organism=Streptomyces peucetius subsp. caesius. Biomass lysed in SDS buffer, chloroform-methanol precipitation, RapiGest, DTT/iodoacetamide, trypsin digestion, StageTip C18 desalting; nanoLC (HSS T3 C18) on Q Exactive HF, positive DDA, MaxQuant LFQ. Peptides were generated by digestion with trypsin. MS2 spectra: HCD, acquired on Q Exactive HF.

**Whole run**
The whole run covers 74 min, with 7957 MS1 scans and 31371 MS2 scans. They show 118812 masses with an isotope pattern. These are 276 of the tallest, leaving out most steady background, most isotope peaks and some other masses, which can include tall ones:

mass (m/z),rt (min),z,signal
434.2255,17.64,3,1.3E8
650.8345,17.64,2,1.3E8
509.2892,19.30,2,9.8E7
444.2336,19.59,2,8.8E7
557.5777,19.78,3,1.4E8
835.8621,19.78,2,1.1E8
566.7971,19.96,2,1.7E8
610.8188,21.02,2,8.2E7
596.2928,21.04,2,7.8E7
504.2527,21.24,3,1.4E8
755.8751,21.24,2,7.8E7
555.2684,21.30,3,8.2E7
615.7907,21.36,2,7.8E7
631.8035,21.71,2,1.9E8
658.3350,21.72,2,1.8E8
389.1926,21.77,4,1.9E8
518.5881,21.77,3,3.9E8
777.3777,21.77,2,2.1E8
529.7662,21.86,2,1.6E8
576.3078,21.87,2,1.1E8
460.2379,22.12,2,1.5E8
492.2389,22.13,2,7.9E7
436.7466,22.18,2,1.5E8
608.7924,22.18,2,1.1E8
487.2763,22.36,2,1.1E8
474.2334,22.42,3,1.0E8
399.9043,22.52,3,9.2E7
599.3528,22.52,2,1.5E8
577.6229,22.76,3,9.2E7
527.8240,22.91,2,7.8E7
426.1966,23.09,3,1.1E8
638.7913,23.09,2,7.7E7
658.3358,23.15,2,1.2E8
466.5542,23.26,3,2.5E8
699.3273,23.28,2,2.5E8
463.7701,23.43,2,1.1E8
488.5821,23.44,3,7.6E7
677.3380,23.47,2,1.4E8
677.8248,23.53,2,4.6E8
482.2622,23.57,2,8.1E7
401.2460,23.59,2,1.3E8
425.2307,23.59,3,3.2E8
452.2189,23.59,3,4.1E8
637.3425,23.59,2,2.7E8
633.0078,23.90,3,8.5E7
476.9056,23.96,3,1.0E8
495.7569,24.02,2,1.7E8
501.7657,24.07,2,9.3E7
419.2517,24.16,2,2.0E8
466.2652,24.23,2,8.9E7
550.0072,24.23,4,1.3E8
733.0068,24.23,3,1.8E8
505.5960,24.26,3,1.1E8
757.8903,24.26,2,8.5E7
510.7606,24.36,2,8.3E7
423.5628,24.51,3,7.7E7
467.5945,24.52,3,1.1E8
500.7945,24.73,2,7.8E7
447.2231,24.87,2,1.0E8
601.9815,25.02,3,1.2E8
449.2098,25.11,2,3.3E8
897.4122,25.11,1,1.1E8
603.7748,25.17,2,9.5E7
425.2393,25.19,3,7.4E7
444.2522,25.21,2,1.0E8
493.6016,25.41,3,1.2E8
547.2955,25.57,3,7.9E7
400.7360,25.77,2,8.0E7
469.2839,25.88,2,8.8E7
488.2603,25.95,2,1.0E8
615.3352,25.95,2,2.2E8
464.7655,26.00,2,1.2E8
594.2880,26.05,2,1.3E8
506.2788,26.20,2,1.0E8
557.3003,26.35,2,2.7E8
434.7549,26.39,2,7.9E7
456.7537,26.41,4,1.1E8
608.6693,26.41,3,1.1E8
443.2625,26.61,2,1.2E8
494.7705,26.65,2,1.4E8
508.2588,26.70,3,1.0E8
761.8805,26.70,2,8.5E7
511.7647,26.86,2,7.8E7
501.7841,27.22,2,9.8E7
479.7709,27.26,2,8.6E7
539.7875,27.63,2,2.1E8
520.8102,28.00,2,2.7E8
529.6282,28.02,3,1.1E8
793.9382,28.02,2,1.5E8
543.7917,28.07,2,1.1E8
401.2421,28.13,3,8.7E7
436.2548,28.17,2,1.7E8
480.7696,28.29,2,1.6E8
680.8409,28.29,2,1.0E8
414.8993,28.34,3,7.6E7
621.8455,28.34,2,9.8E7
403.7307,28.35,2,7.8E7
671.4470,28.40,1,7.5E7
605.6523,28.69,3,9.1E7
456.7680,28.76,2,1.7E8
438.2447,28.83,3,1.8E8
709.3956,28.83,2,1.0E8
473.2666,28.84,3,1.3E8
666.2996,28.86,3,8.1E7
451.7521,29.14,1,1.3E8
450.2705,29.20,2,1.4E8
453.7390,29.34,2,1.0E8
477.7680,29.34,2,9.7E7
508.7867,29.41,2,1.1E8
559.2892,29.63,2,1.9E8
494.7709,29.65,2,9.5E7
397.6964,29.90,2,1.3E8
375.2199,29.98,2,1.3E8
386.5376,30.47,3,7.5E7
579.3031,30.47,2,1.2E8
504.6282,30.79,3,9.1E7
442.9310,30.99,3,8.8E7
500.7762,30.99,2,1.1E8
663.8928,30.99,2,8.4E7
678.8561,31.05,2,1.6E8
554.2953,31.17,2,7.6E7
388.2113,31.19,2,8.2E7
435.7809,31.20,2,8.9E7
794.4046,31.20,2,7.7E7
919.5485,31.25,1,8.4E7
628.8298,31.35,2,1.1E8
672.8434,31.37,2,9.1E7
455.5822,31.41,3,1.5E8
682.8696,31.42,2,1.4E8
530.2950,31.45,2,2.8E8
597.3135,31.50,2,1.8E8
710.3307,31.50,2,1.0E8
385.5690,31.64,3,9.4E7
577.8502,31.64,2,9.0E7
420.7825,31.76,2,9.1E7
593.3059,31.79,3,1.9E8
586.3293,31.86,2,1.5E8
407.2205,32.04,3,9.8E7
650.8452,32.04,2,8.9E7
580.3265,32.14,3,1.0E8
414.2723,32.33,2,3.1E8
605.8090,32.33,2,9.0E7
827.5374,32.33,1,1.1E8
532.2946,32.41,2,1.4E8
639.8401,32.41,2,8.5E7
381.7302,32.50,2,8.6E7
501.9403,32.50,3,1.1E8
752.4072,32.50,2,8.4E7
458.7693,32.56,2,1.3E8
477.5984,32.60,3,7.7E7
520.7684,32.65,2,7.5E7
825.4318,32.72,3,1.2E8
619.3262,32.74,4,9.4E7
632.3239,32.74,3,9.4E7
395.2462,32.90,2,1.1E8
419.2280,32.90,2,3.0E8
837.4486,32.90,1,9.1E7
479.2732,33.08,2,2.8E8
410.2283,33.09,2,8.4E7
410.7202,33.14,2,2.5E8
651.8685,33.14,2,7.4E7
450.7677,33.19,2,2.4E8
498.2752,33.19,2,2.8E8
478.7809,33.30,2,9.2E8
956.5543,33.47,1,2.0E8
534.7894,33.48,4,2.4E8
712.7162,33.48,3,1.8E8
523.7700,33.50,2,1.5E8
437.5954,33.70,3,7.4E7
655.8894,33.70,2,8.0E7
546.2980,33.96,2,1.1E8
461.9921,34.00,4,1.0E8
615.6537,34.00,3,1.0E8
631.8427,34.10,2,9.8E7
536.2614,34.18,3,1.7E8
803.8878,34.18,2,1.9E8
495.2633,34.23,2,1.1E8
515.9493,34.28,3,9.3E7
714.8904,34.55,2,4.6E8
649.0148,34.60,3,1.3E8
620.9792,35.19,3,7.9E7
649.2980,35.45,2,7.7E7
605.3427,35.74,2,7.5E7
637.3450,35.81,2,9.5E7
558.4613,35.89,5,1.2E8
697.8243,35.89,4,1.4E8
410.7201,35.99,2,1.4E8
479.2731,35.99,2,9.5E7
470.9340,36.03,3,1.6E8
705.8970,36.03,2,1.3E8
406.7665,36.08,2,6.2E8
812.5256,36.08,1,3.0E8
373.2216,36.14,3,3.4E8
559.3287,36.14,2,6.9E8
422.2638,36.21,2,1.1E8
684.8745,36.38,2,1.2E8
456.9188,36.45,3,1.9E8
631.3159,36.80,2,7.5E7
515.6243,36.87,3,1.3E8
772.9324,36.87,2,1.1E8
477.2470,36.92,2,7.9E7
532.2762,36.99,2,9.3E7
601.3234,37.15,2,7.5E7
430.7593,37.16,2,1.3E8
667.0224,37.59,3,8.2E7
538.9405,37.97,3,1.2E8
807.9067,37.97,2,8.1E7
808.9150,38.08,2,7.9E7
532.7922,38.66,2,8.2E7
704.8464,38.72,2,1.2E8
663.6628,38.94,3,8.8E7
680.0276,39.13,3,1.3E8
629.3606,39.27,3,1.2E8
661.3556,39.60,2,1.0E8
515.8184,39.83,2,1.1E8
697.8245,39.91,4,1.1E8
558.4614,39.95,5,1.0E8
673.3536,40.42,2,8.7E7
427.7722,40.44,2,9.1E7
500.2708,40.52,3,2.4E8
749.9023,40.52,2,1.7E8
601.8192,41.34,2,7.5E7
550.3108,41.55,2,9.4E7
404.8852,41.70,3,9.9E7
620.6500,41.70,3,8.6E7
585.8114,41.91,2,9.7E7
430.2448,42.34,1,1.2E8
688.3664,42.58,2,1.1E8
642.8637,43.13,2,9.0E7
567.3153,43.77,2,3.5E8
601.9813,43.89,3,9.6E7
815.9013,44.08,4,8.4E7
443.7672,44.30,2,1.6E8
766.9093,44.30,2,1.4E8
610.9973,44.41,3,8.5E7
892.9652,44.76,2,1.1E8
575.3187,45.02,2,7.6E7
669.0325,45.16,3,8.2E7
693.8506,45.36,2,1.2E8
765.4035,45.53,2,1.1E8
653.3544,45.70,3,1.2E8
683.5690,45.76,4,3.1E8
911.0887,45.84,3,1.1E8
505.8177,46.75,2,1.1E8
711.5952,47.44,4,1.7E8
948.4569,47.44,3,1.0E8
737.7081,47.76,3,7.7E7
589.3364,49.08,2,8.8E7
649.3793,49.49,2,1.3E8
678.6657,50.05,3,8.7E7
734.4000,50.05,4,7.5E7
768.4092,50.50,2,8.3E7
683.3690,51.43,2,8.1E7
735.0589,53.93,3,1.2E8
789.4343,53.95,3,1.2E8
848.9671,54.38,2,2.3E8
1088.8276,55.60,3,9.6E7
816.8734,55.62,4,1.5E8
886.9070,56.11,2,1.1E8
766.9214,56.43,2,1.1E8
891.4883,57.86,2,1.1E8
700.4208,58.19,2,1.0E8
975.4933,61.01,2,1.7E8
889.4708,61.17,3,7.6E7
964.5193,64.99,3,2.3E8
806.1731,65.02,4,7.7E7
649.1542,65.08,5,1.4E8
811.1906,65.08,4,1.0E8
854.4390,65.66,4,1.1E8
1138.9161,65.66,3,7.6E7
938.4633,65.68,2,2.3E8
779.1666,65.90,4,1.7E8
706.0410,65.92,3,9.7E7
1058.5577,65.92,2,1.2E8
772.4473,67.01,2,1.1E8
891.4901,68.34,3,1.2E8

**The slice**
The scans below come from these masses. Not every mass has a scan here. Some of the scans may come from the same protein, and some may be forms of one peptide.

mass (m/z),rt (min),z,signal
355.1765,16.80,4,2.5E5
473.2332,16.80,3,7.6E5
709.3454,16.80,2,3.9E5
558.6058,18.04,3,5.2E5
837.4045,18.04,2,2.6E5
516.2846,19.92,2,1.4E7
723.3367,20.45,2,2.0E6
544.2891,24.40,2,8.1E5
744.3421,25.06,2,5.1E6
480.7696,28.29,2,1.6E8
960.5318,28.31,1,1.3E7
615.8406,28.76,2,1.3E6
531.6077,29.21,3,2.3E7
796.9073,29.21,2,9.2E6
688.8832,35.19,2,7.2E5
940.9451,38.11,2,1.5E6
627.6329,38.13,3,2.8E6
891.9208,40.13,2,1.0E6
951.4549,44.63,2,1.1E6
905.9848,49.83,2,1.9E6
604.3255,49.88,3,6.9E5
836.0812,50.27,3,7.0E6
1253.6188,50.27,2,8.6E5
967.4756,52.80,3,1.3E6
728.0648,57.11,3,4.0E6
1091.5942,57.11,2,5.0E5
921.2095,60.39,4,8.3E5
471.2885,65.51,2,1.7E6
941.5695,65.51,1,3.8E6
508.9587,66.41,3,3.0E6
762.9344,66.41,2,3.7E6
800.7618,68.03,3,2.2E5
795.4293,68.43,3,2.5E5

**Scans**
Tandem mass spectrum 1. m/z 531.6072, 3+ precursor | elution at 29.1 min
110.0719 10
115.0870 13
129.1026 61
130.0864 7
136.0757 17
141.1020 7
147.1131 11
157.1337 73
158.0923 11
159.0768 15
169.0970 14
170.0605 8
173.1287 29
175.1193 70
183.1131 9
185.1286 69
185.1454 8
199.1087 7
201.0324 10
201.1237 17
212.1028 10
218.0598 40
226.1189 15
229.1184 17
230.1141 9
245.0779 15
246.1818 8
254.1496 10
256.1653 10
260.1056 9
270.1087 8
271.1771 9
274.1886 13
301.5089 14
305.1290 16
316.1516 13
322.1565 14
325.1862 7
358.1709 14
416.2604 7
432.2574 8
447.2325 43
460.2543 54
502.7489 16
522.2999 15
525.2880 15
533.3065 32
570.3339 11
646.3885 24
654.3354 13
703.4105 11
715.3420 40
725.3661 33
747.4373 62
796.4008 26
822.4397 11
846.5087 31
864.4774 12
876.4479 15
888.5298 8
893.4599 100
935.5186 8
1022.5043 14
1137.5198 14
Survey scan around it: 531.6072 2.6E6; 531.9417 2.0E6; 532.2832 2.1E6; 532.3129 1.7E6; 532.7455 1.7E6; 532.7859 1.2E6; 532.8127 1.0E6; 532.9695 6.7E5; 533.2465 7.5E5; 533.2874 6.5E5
Assignment: LAASLDEPAAENHVR
Reliability: 99%
Other contenders: none in contention
Peak labels:
175.1193,y1
274.1886,y2
525.2880,y4
654.3354,y5
725.3661,y6
796.4008,y7
893.4599,y8
447.2325,y8^2
1022.5043,y9
1137.5198,y10
185.1286,b2
256.1653,b3
158.0923,y1-17
502.7489,y9-18^2
325.1862,b4-18
157.1337,a2
141.1020,int PA-28
159.0768,int AS
169.0970,int PA
173.1287,int SL-28
183.1131,int SL-18
201.1237,int SL
212.1028,int AAS-18
229.1184,int LD
230.1141,int AAS
245.0779,int DE
316.1516,int SLD
110.0719,imm(H)
Likely also present: GC[Carbamidomethyl]VTITGTVR (2+), giving b2 218.0598, y4 432.2574, y5 533.3065, y6 646.3885, y7 747.4373, y8 846.5087

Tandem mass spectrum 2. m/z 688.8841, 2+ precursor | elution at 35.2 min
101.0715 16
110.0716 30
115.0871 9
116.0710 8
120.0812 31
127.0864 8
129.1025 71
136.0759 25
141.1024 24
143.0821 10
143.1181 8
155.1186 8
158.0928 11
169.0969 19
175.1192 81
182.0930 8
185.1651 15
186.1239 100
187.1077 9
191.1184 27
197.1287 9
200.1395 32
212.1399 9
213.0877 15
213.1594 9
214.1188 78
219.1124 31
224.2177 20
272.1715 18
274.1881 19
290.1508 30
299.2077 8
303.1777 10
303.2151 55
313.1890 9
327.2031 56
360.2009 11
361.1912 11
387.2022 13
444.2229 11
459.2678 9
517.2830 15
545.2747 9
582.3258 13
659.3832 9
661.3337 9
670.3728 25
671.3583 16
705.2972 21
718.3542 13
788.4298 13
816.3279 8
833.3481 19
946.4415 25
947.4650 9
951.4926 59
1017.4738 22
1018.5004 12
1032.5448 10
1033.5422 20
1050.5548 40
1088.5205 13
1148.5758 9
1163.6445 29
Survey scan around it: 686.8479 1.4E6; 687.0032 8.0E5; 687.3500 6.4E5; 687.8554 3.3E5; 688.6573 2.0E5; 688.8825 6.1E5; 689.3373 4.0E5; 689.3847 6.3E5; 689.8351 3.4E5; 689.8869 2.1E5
Assignment: NVLVYEQIDKR
Reliability: 99%
Other contenders: none in contention
Peak labels:
175.1192,y1
303.2151,y2
659.3832,y5
788.4298,y6
951.4926,y7
1050.5548,y8
1163.6445,y9
582.3258,y9^2
214.1188,b2
327.2031,b3
158.0928,y1-17
1032.5448,y8-18
1033.5422,y8-17
186.1239,a2
299.2077,a3
185.1651,int VL-28
213.1594,int VL
101.0715,imm(Q)
136.0759,imm(Y)

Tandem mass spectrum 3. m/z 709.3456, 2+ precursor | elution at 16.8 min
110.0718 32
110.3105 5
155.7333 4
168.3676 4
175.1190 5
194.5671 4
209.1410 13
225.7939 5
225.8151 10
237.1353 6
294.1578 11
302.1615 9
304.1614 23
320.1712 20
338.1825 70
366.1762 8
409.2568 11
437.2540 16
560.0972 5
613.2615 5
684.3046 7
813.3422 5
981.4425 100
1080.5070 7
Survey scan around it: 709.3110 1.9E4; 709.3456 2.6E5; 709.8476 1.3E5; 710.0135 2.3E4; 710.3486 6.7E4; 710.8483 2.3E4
Assignment: VTHVPAEAHGDER
Reliability: 99%
Other contenders: none in contention
Peak labels:
175.1190,y1
304.1614,y2
613.2615,y5
684.3046,y6
813.3422,y7
981.4425,y9
1080.5070,y10
338.1825,b3
437.2540,b4
320.1712,b3-18
409.2568,a4
209.1410,int HV-28
237.1353,int HV
110.0718,imm(H)

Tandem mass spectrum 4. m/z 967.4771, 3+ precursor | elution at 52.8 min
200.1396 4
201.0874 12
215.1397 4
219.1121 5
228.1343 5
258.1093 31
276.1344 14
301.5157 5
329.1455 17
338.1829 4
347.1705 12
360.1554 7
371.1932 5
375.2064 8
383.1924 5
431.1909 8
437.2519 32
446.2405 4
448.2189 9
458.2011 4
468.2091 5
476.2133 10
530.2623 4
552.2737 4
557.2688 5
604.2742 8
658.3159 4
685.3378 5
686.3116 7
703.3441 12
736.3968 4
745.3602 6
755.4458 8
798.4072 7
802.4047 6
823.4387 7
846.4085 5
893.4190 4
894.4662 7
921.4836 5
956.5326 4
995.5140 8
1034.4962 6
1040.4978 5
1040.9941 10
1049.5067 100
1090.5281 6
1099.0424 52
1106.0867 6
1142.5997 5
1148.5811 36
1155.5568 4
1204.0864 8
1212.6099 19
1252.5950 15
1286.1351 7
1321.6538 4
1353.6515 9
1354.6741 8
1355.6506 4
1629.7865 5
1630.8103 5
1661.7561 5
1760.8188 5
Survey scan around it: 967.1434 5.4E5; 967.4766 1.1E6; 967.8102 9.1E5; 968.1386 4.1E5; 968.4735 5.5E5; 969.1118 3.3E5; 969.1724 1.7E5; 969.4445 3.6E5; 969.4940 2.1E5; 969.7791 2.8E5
Assignment: AGEAFQVVPSQRFETPC[Carbamidomethyl]TASALDVYR via the M+1 peak
Reliability: 99%
Other contenders: none in contention
Peak labels:
338.1829,y2
437.2519,y3
552.2737,y4
736.3968,y6
823.4387,y7
894.4662,y8
995.5140,y9
1155.5568,y10
1252.5950,y11
1353.6515,y12
1629.7865,y14
893.4190,y15^2
1049.5067,y18^2
1099.0424,y19^2
1148.5811,y20^2
1212.6099,y21^2
1286.1351,y22^2
1321.6538,y23^2
258.1093,b3
329.1455,b4
476.2133,b5
604.2742,b6
703.3441,b7
802.4047,b8
1040.4978,y18-18^2
1040.9941,y18-17^2
1090.5281,y19-17^2
1204.0864,y21-17^2
458.2011,b5-18
685.3378,b7-18
686.3116,b7-17
1630.8103,b15-17
448.2189,a5
200.1396,int QV-28
201.0874,int EA
219.1121,int AF
228.1343,int QV
276.1344,int FQ
347.1705,int AFQ
375.2064,int FQV
446.2405,int AFQV
745.3602,int PSQRFE

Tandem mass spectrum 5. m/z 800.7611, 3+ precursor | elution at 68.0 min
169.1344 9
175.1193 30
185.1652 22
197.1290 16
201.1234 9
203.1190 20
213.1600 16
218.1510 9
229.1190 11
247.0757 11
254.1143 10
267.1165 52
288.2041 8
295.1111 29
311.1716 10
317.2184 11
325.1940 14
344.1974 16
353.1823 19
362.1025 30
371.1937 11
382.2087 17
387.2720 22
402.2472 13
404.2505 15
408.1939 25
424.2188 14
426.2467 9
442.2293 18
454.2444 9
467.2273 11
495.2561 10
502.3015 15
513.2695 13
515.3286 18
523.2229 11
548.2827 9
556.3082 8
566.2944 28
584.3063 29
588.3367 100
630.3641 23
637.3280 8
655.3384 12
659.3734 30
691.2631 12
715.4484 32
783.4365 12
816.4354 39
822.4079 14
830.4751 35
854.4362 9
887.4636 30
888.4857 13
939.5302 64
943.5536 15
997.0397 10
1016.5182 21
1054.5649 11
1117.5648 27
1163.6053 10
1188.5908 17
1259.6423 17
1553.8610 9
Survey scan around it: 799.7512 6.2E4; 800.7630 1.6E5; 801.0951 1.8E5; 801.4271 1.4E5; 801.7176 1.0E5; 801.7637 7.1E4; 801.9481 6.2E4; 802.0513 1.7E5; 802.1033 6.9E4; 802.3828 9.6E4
Assignment: M[Oxidation]FLDPARPGVEDLIDSIIAGVR
Reliability: 90%
Other contenders: none in contention
Peak labels:
175.1193,y1
402.2472,y4
515.3286,y5
715.4484,y7
830.4751,y8
943.5536,y9
1553.8610,y15
939.5302,y18^2
997.0397,y19^2
295.1111,b2
408.1939,b3
523.2229,b4
344.1974,b3-64
267.1165,a2
Likely also present: MDDLDTPVWAAATEAWQDVLR (3+), giving b2 247.0757, y2 288.2041, b3 362.1025, y3 387.2720, y4 502.3015, b6 691.2631, y6 816.4354, y8 1016.5182, y9 1117.5648, y11 1259.6423

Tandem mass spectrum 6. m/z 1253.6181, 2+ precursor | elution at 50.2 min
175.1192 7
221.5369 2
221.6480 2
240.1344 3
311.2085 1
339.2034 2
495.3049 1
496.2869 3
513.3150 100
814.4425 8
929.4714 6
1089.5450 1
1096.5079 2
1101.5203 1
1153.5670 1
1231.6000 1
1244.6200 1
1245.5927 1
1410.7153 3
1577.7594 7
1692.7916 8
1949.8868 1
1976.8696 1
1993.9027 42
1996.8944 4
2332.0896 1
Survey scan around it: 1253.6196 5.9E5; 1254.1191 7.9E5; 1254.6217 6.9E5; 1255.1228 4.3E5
Assignment: AEEFTTGGFRPVIGDDSVDPAAVR
Reliability: 90%
Other contenders: none in contention
Peak labels:
175.1192,y1
513.3150,y5
814.4425,y8
929.4714,y9
1101.5203,y11
1410.7153,y14
1153.5670,y22^2
1096.5079,b10
1577.7594,b15
1692.7916,b16
1993.9027,b19
2332.0896,b23
496.2869,y5-17
1976.8696,b19-17
1244.6200,precursor-18^2
240.1344,int PAA
339.2034,int PAAV

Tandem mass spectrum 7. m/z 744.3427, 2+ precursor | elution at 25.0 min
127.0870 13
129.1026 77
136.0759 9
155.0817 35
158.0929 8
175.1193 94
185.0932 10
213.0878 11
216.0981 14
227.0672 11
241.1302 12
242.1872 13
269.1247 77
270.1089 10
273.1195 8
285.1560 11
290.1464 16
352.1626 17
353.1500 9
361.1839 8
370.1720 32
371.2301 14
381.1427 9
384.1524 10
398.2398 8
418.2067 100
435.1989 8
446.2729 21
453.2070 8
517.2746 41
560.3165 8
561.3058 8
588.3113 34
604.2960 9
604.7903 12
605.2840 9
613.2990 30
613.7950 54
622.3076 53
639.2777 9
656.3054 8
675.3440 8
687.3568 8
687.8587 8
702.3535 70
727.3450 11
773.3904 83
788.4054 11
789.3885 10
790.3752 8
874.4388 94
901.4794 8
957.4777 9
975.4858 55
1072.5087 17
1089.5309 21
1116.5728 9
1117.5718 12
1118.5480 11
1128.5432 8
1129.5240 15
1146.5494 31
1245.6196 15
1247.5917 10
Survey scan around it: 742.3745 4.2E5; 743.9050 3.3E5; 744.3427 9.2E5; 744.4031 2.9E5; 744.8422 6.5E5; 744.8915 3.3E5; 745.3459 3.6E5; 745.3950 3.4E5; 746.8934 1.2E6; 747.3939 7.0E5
Assignment: [Acetyl]-SDPGNTTANAVGADR
Reliability: 99%
Other contenders: none in contention
Peak labels:
175.1193,y1
290.1464,y2
361.1839,y3
418.2067,y4
517.2746,y5
588.3113,y6
702.3535,y7
773.3904,y8
874.4388,y9
975.4858,y10
1089.5309,y11
1146.5494,y12
622.3076,y13^2
158.0929,y1-17
273.1195,y2-17
957.4777,y10-18
1072.5087,y11-17
1128.5432,y12-18
1129.5240,y12-17
613.2990,y13-18^2
613.7950,y13-17^2
227.0672,b2-18
381.1427,b4-18
127.0870,int PG-28
155.0817,int PG
185.0932,int DP-28
213.0878,int DP
216.0981,int NT
269.1247,int PGN
270.1089,int DPG
285.1560,int NAV
370.1720,int PGNT
384.1524,int DPGN

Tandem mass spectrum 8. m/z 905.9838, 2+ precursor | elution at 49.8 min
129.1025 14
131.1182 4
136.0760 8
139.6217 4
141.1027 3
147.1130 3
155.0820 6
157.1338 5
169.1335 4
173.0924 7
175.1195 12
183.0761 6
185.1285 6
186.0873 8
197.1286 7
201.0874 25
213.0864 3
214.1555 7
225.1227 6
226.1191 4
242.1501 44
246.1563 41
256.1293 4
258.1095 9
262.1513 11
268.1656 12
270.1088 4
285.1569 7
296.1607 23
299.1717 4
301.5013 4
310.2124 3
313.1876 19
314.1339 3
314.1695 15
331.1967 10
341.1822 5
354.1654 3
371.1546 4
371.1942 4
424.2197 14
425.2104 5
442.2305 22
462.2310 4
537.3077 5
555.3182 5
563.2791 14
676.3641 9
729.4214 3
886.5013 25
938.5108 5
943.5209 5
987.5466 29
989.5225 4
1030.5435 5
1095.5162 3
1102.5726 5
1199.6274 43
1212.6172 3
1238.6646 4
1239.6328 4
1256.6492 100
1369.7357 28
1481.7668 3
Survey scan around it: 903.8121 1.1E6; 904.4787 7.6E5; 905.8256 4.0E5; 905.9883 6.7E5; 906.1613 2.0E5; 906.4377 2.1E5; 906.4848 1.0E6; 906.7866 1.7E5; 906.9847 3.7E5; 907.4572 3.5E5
Assignment: EALQIGPDTPIITTDAR
Reliability: 99%
Other contenders: none in contention
Peak labels:
175.1195,y1
246.1563,y2
462.2310,y4
563.2791,y5
676.3641,y6
886.5013,y8
987.5466,y9
1102.5726,y10
1199.6274,y11
1256.6492,y12
1369.7357,y13
201.0874,b2
314.1695,b3
442.2305,b4
555.3182,b5
1239.6328,y12-17
183.0761,b2-18
296.1607,b3-18
424.2197,b4-18
537.3077,b5-18
173.0924,a2
155.0820,int GP
157.1338,int AL-28
185.1285,int AL
213.0864,int PD
214.1555,int LQ-28
242.1501,int LQ
268.1656,int IGP
270.1088,int GPD
299.1717,int QIG
313.1876,int ALQ
314.1339,int PDT
371.1546,int GPDT

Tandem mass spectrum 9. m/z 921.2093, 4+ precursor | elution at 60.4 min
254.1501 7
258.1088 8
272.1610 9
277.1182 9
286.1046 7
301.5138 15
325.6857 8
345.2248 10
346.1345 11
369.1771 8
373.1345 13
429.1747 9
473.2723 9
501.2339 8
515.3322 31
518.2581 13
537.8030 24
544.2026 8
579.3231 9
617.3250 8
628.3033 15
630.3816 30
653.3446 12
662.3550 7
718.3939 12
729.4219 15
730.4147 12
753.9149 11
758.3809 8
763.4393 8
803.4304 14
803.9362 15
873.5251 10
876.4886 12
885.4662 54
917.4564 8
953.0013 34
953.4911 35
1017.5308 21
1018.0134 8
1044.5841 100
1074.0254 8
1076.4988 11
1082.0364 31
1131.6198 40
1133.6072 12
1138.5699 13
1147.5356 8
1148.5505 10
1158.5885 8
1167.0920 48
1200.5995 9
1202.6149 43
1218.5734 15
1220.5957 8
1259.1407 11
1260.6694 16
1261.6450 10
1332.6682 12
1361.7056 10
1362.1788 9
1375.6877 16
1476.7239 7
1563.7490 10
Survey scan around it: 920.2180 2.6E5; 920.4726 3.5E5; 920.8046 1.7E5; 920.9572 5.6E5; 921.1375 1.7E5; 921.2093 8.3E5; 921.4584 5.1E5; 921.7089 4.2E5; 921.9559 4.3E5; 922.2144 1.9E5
Assignment: SLADADAAASSGFLAGIEEPSDVAQRYDKDIALASR via the M+1 peak
Reliability: 90%
Other contenders: none in contention
Peak labels:
630.3816,y6
873.5251,y8
718.3939,y12^2
753.9149,y13^2
803.4304,y14^2
953.0013,y17^2
1017.5308,y18^2
1082.0364,y19^2
1138.5699,y20^2
1167.0920,y21^2
1202.6149,y22^2
1259.1407,y23^2
1332.6682,y24^2
272.1610,b3
1133.6072,y10-18
1158.5885,y21-17^2
254.1501,b3-18
369.1771,b4-18
258.1088,int ADA
373.1345,int ADAD
803.9362,y14^2 13C

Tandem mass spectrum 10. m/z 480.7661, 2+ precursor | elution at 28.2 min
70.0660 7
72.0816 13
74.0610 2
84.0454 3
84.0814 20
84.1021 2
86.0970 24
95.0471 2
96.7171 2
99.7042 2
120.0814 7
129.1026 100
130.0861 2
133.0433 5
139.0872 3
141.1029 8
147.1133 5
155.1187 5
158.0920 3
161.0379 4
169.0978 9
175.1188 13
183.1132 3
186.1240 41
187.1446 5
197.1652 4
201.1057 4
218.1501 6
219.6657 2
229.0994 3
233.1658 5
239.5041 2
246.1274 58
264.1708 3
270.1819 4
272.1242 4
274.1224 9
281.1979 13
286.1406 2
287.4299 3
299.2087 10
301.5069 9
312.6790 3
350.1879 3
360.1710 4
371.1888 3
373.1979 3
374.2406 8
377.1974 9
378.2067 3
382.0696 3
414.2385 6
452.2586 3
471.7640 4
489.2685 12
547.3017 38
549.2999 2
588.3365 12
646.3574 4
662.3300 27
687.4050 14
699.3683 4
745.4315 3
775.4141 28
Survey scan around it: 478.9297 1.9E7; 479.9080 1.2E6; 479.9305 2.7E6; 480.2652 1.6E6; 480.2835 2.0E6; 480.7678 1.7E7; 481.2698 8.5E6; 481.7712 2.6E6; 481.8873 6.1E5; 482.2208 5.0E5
Assignment: C[Carbamidomethyl]IVVN[Deamidated]GVAK
Reliability: 85%
Other contenders: none in contention
Peak labels:
147.1133,y1
218.1501,y2
374.2406,y4
489.2685,y5
588.3365,y6
687.4050,y7
274.1224,b2
129.1026,y1-18
130.0861,y1-17
133.0433,a1
246.1274,a2
272.1242,int VN[Deamidated]G
72.0816,imm(V)
84.0814,imm(K-17)
86.0970,imm(L/I)
Likely also present: GKLDGIAMR (2+), giving y1 175.1188, b2 186.1240, b3 299.2087, y3 377.1974, b4 414.2385, y5 547.3017, y6 662.3300, y7 775.4141

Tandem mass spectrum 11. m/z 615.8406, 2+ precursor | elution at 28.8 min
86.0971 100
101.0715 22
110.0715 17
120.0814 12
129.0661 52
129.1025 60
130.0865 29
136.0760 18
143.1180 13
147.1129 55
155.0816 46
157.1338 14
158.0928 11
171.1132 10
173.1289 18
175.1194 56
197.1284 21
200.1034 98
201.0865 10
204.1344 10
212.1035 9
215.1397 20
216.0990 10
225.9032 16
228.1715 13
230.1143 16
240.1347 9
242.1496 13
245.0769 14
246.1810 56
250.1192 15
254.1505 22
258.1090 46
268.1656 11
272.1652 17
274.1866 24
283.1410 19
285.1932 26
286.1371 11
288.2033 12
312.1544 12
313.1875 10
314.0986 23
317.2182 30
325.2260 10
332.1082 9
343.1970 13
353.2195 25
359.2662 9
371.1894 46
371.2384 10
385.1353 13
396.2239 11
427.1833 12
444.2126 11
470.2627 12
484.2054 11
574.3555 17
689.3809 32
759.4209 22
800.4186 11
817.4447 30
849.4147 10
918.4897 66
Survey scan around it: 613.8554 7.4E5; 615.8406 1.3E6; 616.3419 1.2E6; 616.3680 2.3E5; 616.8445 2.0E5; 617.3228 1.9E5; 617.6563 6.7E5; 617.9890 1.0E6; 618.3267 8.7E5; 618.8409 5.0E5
Assignment: AGALTQDSAVAVK
Reliability: 99%
Other contenders: none in contention
Peak labels:
147.1129,y1
246.1810,y2
317.2182,y3
574.3555,y6
689.3809,y7
817.4447,y8
918.4897,y9
129.0661,b2
200.1034,b3
313.1875,b4
129.1025,y1-18
130.0865,y1-17
228.1715,y2-18
800.4186,y8-17
396.2239,b5-18
101.0715,a2
285.1932,a4
143.1180,int AV-28
171.1132,int AV
197.1284,int LT-18
212.1035,int TQ-18
215.1397,int LT
230.1143,int TQ
242.1496,int GAL
343.1970,int LTQ
86.0971,imm(L/I)

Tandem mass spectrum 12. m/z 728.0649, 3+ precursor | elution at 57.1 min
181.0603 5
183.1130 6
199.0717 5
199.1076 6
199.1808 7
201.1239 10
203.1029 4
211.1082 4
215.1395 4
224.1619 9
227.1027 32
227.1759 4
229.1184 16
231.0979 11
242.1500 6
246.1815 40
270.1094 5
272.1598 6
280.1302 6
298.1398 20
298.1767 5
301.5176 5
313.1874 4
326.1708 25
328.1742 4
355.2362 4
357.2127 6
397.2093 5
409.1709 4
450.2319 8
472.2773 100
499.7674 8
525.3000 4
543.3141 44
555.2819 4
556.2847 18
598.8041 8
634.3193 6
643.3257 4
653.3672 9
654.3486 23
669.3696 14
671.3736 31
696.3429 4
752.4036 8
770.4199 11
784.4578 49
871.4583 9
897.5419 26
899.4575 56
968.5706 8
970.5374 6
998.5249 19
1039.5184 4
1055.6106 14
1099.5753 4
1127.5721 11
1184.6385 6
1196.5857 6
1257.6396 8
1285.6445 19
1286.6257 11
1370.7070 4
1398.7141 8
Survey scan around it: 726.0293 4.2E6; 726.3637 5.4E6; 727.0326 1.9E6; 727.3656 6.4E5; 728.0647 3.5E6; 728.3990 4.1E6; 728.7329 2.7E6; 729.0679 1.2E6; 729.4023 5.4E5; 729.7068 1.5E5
Assignment: GNRVELTEVESALLQAPEVK
Reliability: 99%
Other contenders: none in contention
Peak labels:
246.1815,y2
472.2773,y4
543.3141,y5
272.1598,y5^2
671.3736,y6
784.4578,y7
897.5419,y8
968.5706,y9
1055.6106,y10
328.1742,b3
556.2847,b5
669.3696,b6
770.4199,b7
899.4575,b8
450.2319,b8^2
998.5249,b9
499.7674,b9^2
1127.5721,b10
1285.6445,b12
643.3257,b12^2
1398.7141,b13
357.2127,y3-18
525.3000,y5-18
653.3672,y6-18
654.3486,y6-17
752.4036,b7-18
555.2819,b10-18^2
1196.5857,b11-18
598.8041,b11-18^2
634.3193,b12-18^2
871.4583,a8
970.5374,a9
1099.5753,a10
1257.6396,a12
199.1076,int PE-28
199.1808,int LL-28
201.1239,int VE-28
203.1029,int TE-28
211.1082,int VE-18
215.1395,int LT
227.1027,int PE
227.1759,int LL
229.1184,int VE
231.0979,int TE
242.1500,int LQ
280.1302,int APE-18
298.1398,int APE
313.1874,int LQA
326.1708,int PEV
355.2362,int LLQ
397.2093,int APEV

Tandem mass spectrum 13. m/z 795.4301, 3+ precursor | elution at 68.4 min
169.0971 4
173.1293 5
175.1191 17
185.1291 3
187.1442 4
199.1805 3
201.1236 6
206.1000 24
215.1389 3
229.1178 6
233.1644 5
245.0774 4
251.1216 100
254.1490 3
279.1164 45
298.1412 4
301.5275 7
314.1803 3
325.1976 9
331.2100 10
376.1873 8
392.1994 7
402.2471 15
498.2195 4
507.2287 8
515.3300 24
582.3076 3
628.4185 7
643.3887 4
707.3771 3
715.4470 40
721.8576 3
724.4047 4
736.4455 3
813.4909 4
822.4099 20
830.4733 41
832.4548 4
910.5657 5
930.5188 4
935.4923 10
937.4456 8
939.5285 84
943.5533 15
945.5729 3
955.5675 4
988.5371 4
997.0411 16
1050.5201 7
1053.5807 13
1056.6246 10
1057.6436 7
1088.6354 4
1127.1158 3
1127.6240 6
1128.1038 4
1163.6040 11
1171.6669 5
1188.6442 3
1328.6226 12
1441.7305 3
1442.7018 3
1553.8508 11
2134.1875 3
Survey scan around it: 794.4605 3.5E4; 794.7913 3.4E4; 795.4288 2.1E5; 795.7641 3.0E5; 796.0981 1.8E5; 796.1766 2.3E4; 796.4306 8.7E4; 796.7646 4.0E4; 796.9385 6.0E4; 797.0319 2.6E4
Compared with scan 5, the neutral mass is about 15.99 Da lighter. Recurring here: scan 5's y4, y5, y7, y8, y9, y15, y18^2 and y19^2. Moved by the same mass: that scan's b2 to 279.1164, b3 to 392.1994, b4 to 507.2287.
Assignment: MFLDPARPGVEDLIDSIIAGVR
Reliability: 99%
Other contenders: none in contention
Peak labels:
175.1191,y1
331.2100,y3
402.2471,y4
515.3300,y5
628.4185,y6
715.4470,y7
830.4733,y8
943.5533,y9
1171.6669,y11
1553.8508,y15
939.5285,y18^2
997.0411,y19^2
1053.5807,y20^2
1127.1158,y21^2
279.1164,b2
392.1994,b3
507.2287,b4
1328.6226,b12
1441.7305,b13
314.1803,y3-17
930.5188,y18-18^2
988.5371,y19-17^2
251.1216,a2
169.0971,int PA
173.1293,int SI-28
185.1291,int IA
201.1236,int SI
229.1178,int LD
245.0774,int ED
254.1490,int PGV
325.1976,int PAR
376.1873,int FLD
498.2195,int PGVED
1127.6240,y21^2 13C

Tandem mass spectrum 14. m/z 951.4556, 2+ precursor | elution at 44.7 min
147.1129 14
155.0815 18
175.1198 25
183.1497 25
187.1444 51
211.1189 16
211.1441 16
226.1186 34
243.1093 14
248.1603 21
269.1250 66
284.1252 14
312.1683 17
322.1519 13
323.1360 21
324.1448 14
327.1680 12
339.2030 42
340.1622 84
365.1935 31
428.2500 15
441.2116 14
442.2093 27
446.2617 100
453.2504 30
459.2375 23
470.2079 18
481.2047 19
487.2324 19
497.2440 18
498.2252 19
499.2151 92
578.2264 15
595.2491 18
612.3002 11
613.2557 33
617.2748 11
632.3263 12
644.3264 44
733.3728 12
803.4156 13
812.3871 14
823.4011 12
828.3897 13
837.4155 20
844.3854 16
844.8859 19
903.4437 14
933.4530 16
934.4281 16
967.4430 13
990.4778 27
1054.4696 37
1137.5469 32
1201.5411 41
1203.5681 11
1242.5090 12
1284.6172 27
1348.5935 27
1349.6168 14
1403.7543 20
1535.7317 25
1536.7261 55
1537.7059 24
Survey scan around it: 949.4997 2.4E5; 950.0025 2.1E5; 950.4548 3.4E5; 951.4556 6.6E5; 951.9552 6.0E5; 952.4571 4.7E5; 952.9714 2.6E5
Assignment: TIPGNAFFSSM[Oxidation]TGEPTTK
Reliability: 99%
Other contenders: none in contention
Peak labels:
147.1129,y1
248.1603,y2
446.2617,y4
632.3263,y6
733.3728,y7
967.4430,y9
1054.4696,y10
1201.5411,y11
844.3854,y16^2
428.2500,y4-18
903.4437,y9-64
990.4778,y10-64
1137.5469,y11-64
1284.6172,y12-64
812.3871,y16-64^2
187.1444,a2
243.1093,int GNA
269.1250,int PGN
284.1252,int GEP
340.1622,int PGNA
487.2324,int PGNAF
844.8859,y16^2 13C

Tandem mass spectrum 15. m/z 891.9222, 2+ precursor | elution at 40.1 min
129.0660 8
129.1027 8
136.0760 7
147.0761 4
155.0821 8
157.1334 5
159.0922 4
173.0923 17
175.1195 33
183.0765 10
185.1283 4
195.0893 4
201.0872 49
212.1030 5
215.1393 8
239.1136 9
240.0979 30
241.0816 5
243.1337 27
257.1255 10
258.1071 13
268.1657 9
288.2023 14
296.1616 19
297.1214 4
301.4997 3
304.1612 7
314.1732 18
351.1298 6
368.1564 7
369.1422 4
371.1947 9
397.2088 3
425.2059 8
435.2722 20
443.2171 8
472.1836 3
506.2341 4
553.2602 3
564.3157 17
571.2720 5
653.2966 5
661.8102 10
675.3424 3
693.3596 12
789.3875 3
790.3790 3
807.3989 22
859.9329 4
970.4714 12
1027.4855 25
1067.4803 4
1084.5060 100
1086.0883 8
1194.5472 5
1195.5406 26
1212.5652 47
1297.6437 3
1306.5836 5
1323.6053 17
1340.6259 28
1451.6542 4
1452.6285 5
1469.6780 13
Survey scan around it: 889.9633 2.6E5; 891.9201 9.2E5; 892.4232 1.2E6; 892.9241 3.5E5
Assignment: EALEQQGGYNEEFIR
Reliability: 99%
Other contenders: none in contention
Peak labels:
175.1195,y1
288.2023,y2
435.2722,y3
564.3157,y4
693.3596,y5
807.3989,y6
970.4714,y7
1027.4855,y8
1084.5060,y9
1212.5652,y10
1340.6259,y11
1469.6780,y12
201.0872,b2
314.1732,b3
443.2171,b4
571.2720,b5
675.3424,y5-18
789.3875,y6-18
790.3790,y6-17
1067.4803,y9-17
1194.5472,y10-18
1195.5406,y10-17
1323.6053,y11-17
661.8102,y11-18^2
1451.6542,y12-18
1452.6285,y12-17
183.0765,b2-18
296.1616,b3-18
425.2059,b4-18
553.2602,b5-18
173.0923,a2
157.1334,int AL-28
185.1283,int AL
215.1393,int LE-28
240.0979,int EQ-18
243.1337,int LE
257.1255,int QQ
258.1071,int EQ
371.1947,int LEQ
136.0760,imm(Y)

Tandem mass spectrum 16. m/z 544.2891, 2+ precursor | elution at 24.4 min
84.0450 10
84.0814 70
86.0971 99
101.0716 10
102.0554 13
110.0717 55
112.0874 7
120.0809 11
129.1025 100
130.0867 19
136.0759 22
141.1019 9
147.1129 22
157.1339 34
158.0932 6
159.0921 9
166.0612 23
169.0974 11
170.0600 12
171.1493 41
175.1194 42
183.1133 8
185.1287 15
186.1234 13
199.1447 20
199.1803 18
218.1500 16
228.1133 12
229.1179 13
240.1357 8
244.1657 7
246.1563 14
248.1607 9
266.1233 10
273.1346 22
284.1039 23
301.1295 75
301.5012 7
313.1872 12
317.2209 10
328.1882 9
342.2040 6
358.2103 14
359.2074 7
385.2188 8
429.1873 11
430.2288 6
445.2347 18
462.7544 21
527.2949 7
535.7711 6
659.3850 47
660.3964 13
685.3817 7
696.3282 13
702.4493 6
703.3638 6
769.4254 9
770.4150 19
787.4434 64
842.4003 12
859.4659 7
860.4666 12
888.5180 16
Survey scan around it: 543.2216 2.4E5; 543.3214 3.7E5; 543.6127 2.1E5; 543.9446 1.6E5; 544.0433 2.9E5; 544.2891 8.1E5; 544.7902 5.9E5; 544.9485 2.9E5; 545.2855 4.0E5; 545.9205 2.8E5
Assignment: YHQGSINLR
Reliability: 75%
Other contenders: none in contention
Peak labels:
175.1194,y1
659.3850,y6
787.4434,y7
462.7544,y8^2
301.1295,b2
429.1873,b3
158.0932,y1-17
385.2188,y3-17
769.4254,y7-18
770.4150,y7-17
273.1346,a2
535.7711,precursor-17^2
84.0450,imm(Q-17)
86.0971,imm(L/I)
101.0716,imm(Q)
110.0717,imm(H)
112.0874,imm(R-17)
136.0759,imm(Y)

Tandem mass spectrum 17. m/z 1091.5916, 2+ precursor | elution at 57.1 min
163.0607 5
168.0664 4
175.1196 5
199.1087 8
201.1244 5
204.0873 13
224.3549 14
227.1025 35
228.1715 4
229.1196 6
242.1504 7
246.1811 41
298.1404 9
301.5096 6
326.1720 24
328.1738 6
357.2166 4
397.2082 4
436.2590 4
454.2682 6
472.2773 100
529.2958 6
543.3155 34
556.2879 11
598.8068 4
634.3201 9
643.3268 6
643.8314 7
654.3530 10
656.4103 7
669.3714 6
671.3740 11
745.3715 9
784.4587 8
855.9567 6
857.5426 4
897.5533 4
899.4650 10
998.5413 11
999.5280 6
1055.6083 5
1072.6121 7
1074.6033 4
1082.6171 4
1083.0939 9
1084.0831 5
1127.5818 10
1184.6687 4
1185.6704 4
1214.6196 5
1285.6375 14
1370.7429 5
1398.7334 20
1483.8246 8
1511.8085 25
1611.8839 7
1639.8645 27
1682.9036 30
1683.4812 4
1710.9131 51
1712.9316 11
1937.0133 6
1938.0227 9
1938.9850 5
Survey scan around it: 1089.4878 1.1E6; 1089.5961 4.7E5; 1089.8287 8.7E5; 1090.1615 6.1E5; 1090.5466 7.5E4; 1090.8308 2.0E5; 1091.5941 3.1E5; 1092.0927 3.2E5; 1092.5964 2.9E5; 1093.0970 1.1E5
The same neutral mass as scan 12, in a different charge state and at about the same time. The peaks in common include that scan's b13, y2, y4, y5, y6, y7, y8 and y10.
Assignment: GNRVELTEVESALLQAPEVK
Reliability: 99%
Other contenders: none in contention
Peak labels:
246.1811,y2
472.2773,y4
543.3155,y5
671.3740,y6
784.4587,y7
897.5533,y8
1055.6083,y10
1184.6687,y11
328.1738,b3
556.2879,b5
669.3714,b6
899.4650,b8
998.5413,b9
1127.5818,b10
1214.6196,b11
1285.6375,b12
643.3268,b12^2
1398.7334,b13
1511.8085,b14
1639.8645,b15
1710.9131,b16
855.9567,b16^2
1937.0133,b18
228.1715,y2-18
357.2166,y3-18
454.2682,y4-18
654.3530,y6-17
598.8068,b11-18^2
634.3201,b12-18^2
1370.7429,a13
1483.8246,a14
1611.8839,a15
1083.0939,precursor-17^2
199.1087,int PE-28
201.1244,int VE-28
227.1025,int PE
229.1196,int VE
242.1504,int LQ
298.1404,int APE
326.1720,int PEV
397.2082,int APEV
643.8314,b12^2 13C
1185.6704,y11 13C
1938.0227,b18 13C

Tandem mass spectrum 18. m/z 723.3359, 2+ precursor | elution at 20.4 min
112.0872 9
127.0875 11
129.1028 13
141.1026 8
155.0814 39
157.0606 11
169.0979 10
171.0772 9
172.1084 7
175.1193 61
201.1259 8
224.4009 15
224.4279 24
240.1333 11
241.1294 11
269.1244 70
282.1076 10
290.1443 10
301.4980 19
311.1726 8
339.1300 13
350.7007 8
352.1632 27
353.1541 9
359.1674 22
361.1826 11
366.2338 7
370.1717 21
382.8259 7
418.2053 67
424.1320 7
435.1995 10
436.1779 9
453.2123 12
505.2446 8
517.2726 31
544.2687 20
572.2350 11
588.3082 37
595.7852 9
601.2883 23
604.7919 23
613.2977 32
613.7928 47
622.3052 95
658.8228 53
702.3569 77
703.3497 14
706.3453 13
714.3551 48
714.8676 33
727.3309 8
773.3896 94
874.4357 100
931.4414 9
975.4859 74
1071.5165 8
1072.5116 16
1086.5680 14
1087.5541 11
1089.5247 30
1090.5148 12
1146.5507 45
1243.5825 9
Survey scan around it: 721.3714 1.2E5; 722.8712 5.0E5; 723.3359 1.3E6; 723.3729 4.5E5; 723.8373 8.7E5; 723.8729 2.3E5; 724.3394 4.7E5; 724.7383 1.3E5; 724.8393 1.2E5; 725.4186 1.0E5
Against scan 7, the neutral mass is about 42.01 Da lighter. The peaks in common include that scan's y6, y7, y8, y9, y10, y11, y12 and y13^2.
Assignment: SDPGNTTANAVGADR
Reliability: 99%
Other contenders: none in contention
Peak labels:
175.1193,y1
290.1443,y2
361.1826,y3
418.2053,y4
517.2726,y5
588.3082,y6
702.3569,y7
773.3896,y8
874.4357,y9
975.4859,y10
1089.5247,y11
1146.5507,y12
622.3052,y13^2
572.2350,b6
1071.5165,y11-18
1072.5116,y11-17
613.2977,y13-18^2
613.7928,y13-17^2
282.1076,b3-18
339.1300,b4-18
127.0875,int PG-28
155.0814,int PG
269.1244,int PGN
370.1717,int PGNT
112.0872,imm(R-17)

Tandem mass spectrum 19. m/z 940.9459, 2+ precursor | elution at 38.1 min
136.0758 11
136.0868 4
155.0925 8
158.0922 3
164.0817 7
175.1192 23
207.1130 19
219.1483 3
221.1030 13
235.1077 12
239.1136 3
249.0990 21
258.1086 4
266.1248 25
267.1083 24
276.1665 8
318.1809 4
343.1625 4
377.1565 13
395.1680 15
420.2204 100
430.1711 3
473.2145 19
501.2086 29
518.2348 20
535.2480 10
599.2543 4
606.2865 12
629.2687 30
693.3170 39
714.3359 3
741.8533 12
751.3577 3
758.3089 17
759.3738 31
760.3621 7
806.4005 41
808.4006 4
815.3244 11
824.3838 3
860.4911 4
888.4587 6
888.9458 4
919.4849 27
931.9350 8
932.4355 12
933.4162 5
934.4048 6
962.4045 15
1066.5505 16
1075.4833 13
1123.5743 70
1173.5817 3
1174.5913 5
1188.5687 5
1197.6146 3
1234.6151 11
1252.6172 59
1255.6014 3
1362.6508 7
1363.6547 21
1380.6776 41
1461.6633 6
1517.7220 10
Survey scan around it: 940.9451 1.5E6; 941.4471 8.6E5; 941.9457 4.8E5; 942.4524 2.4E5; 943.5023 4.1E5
Assignment: AYEHQEGFILSADGSTR
Reliability: 99%
Other contenders: none in contention
Peak labels:
175.1192,y1
276.1665,y2
420.2204,y4
535.2480,y5
606.2865,y6
693.3170,y7
806.4005,y8
919.4849,y9
1066.5505,y10
1123.5743,y11
1252.6172,y12
1380.6776,y13
1517.7220,y14
759.3738,y14^2
235.1077,b2
501.2086,b4
629.2687,b5
758.3089,b6
815.3244,b7
962.4045,b8
1075.4833,b9
1188.5687,b10
1461.6633,b13
158.0922,y1-17
1234.6151,y12-18
1363.6547,y13-17
207.1130,a2
473.2145,a4
934.4048,a8
931.9350,precursor-18^2
932.4355,precursor-17^2
239.1136,int EH-28
249.0990,int EH-18
258.1086,int QE
266.1248,int HQ
267.1083,int EH
318.1809,int GFI
377.1565,int EHQ-18
395.1680,int EHQ
430.1711,int YEH
136.0758,imm(Y)

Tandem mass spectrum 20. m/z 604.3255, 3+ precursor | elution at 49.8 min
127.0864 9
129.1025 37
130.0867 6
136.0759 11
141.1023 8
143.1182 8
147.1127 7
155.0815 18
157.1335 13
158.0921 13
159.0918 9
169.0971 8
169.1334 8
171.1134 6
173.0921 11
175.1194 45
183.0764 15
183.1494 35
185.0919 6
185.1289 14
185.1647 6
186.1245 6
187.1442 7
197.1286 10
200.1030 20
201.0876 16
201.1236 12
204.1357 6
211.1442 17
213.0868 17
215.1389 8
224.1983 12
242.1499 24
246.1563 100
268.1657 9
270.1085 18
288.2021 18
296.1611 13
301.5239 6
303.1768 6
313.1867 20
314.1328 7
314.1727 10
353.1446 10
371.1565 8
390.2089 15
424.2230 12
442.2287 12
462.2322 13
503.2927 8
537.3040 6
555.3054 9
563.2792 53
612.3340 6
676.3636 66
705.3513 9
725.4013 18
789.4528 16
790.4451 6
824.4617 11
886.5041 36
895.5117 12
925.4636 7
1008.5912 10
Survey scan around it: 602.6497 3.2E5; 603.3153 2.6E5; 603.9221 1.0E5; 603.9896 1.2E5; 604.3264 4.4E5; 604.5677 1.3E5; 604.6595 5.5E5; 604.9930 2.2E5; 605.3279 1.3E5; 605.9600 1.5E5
Same neutral mass as scan 8, in a different charge state and at about the same time. Shared peaks include that scan's b3, b4, y1, y2, y4, y5, y6 and y8.
Assignment: EALQIGPDTPIITTDAR
Reliability: 99%
Other contenders: none in contention
Peak labels:
175.1194,y1
246.1563,y2
462.2322,y4
563.2792,y5
676.3636,y6
789.4528,y7
886.5041,y8
201.0876,b2
314.1727,b3
442.2287,b4
612.3340,b6
925.4636,b9
158.0921,y1-17
183.0764,b2-18
296.1611,b3-18
424.2230,b4-18
537.3040,b5-18
173.0921,a2
127.0864,int GP-28
143.1182,int IG-28
155.0815,int GP
157.1335,int AL-28
171.1134,int IG
183.1494,int PI-28
185.0919,int PD-28
185.1289,int AL
187.1442,int IT-28
197.1286,int IT-18
211.1442,int PI
213.0868,int PD
215.1389,int IT
242.1499,int LQ
268.1657,int IGP
270.1085,int GPD
313.1867,int ALQ
314.1328,int PDT
371.1565,int GPDT

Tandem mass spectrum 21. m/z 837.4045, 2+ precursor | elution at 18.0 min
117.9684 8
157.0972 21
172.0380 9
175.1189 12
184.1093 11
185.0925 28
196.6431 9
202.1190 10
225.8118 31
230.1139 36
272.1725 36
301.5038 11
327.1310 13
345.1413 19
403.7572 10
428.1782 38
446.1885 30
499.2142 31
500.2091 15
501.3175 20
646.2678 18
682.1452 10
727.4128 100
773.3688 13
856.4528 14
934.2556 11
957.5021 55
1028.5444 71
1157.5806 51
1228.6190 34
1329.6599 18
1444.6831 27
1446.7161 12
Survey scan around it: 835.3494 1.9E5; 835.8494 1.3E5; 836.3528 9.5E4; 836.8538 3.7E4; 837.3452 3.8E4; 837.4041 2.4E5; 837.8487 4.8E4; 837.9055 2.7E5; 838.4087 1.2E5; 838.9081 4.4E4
Assignment: [Carbamidomethyl]-ATDTAEATEPETKPR
Reliability: 90%
Other contenders: none in contention
Peak labels:
175.1189,y1
272.1725,y2
501.3175,y4
727.4128,y6
856.4528,y7
957.5021,y8
1028.5444,y9
1157.5806,y10
1228.6190,y11
1329.6599,y12
1444.6831,y13
773.3688,y14^2
230.1139,b2
345.1413,b3
446.1885,b4
646.2678,b6
327.1310,b3-18
428.1782,b4-18
499.2142,b5-18
202.1190,a2

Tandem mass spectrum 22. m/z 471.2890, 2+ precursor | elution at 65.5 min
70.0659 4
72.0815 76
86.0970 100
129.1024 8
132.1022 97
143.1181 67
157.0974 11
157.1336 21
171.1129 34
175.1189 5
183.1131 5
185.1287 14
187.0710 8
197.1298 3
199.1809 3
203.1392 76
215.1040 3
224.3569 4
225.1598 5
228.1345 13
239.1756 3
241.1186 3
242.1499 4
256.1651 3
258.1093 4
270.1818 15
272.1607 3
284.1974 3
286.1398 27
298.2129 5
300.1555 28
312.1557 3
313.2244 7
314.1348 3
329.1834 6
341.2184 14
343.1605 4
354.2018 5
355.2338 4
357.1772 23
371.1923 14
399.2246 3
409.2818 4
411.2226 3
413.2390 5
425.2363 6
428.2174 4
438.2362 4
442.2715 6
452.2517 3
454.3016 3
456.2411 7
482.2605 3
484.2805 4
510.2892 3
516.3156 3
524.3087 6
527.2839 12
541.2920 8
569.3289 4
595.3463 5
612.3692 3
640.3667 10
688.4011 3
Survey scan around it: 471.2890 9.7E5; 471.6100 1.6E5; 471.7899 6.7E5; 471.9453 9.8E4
Assignment: AVDALLGVAL
Reliability: 98%
Other contenders: none in contention
Peak labels:
132.1022,y1
203.1392,y2
171.1129,b2
286.1398,b3
357.1772,b4
640.3667,b7
284.1974,y3-18
341.2184,y4-18
452.2517,b5-18
143.1181,a2
329.1834,a4
612.3692,a7
129.1024,int GV-28
157.0974,int GV
187.0710,int DA
215.1040,int VD
228.1345,int GVA
270.1818,int LGV
298.2129,int ALL
300.1555,int DAL
355.2338,int ALLG
399.2246,int VDAL
413.2390,int DALL
72.0815,imm(V)
86.0970,imm(L/I)
Likely also present: LAGELAAVTALLDR (3+), giving y1 175.1189, b2 185.1287, b3 242.1499, b4 371.1923, b5 484.2805, y4 516.3156, y6 688.4011

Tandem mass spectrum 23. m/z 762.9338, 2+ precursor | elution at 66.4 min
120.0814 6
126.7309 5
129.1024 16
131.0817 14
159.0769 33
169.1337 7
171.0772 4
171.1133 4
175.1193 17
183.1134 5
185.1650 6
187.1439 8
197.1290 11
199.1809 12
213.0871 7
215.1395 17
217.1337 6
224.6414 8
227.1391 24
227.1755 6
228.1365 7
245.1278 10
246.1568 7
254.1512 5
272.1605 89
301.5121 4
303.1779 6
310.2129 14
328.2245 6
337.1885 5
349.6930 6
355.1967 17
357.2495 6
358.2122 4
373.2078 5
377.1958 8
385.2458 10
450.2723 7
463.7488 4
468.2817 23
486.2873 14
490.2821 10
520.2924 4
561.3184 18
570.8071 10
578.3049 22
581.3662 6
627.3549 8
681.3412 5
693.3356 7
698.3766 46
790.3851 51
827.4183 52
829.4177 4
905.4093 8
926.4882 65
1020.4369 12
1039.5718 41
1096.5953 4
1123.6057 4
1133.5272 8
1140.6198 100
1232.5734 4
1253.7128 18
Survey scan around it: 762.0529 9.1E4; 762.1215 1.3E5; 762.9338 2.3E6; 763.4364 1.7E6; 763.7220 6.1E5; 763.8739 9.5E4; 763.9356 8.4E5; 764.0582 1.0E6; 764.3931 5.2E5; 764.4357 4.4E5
Assignment: SALITLVEHALMAR
Reliability: 99%
Other contenders: none in contention
Peak labels:
175.1193,y1
246.1568,y2
377.1958,y3
490.2821,y4
561.3184,y5
698.3766,y6
827.4183,y7
926.4882,y8
463.7488,y8^2
1039.5718,y9
520.2924,y9^2
1140.6198,y10
570.8071,y10^2
1253.7128,y11
627.3549,y11^2
159.0769,b2
272.1605,b3
385.2458,b4
486.2873,b5
681.3412,y6-17
1123.6057,y10-17
254.1512,b3-18
468.2817,b5-18
581.3662,b6-18
131.0817,a2
357.2495,a4
187.1439,int IT-28
197.1290,int IT-18
199.1809,int LI-28
215.1395,int IT
227.1755,int LI
310.2129,int LIT-18
328.2245,int LIT
Likely also present: GVSTNLPFLGAVLDDPDFQAGR (3+), giving y3 303.1779, y5 578.3049, y6 693.3356, y7 790.3851, y8 905.4093, y9 1020.4369, y10 1133.5272

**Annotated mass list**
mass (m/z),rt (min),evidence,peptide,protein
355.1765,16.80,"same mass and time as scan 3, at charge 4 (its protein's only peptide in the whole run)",VTHVPAEAHGDER,DinB family protein (A0ABY6I9Q2) (rests on one peptide)
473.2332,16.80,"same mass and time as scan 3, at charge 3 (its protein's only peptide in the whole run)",VTHVPAEAHGDER,DinB family protein (A0ABY6I9Q2) (rests on one peptide)
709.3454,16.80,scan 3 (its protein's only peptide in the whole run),VTHVPAEAHGDER,DinB family protein (A0ABY6I9Q2) (rests on one peptide)
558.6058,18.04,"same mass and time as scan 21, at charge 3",[Carbamidomethyl]-ATDTAEATEPETKPR,-
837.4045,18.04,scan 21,[Carbamidomethyl]-ATDTAEATEPETKPR,-
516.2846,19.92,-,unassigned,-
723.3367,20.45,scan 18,SDPGNTTANAVGADR,-
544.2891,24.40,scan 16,YHQGSINLR (uncertain),"Glycosyltransferase family 2 protein (A0ABY6I9D7), if the peptide is right"
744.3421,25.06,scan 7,[Acetyl]-SDPGNTTANAVGADR,-
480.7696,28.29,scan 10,C[Carbamidomethyl]IVVN[Deamidated]GVAK,-
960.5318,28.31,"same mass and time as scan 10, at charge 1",C[Carbamidomethyl]IVVN[Deamidated]GVAK,-
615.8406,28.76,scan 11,AGALTQDSAVAVK,-
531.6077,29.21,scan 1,LAASLDEPAAENHVR,-
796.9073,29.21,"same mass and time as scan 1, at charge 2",LAASLDEPAAENHVR,-
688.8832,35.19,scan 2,NVLVYEQIDKR,-
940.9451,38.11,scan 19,AYEHQEGFILSADGSTR,-
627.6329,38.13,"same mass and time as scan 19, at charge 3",AYEHQEGFILSADGSTR,-
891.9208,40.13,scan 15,EALEQQGGYNEEFIR,Glycosyltransferase family 2 protein (A0ABY6I9D7)
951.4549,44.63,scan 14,TIPGNAFFSSM[Oxidation]TGEPTTK,DUF2771 domain-containing protein (A0ABY6I9G3)
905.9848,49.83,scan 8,EALQIGPDTPIITTDAR,ATP/GTP-binding protein (A0ABY6ICA2)
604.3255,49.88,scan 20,EALQIGPDTPIITTDAR,ATP/GTP-binding protein (A0ABY6ICA2)
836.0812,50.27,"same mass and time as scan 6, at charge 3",AEEFTTGGFRPVIGDDSVDPAAVR,-
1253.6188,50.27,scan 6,AEEFTTGGFRPVIGDDSVDPAAVR,-
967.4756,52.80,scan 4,AGEAFQVVPSQRFETPC[Carbamidomethyl]TASALDVYR via the M+1 peak,-
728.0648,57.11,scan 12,GNRVELTEVESALLQAPEVK,-
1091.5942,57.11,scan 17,GNRVELTEVESALLQAPEVK,-
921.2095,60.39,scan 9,SLADADAAASSGFLAGIEEPSDVAQRYDKDIALASR via the M+1 peak,-
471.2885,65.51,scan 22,AVDALLGVAL,-
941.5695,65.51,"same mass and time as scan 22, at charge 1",AVDALLGVAL,-
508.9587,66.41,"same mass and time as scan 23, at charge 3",SALITLVEHALMAR,ATP/GTP-binding protein (A0ABY6ICA2)
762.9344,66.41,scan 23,SALITLVEHALMAR,ATP/GTP-binding protein (A0ABY6ICA2)
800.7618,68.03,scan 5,M[Oxidation]FLDPARPGVEDLIDSIIAGVR,-
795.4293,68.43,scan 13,MFLDPARPGVEDLIDSIIAGVR,-

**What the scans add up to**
- Scans 8, 20 and 23: 2 peptides of ATP/GTP-binding protein (OGH68_26210, A0ABY6ICA2). These scans cover residues 155-171 and 178-191 of its 193 residues.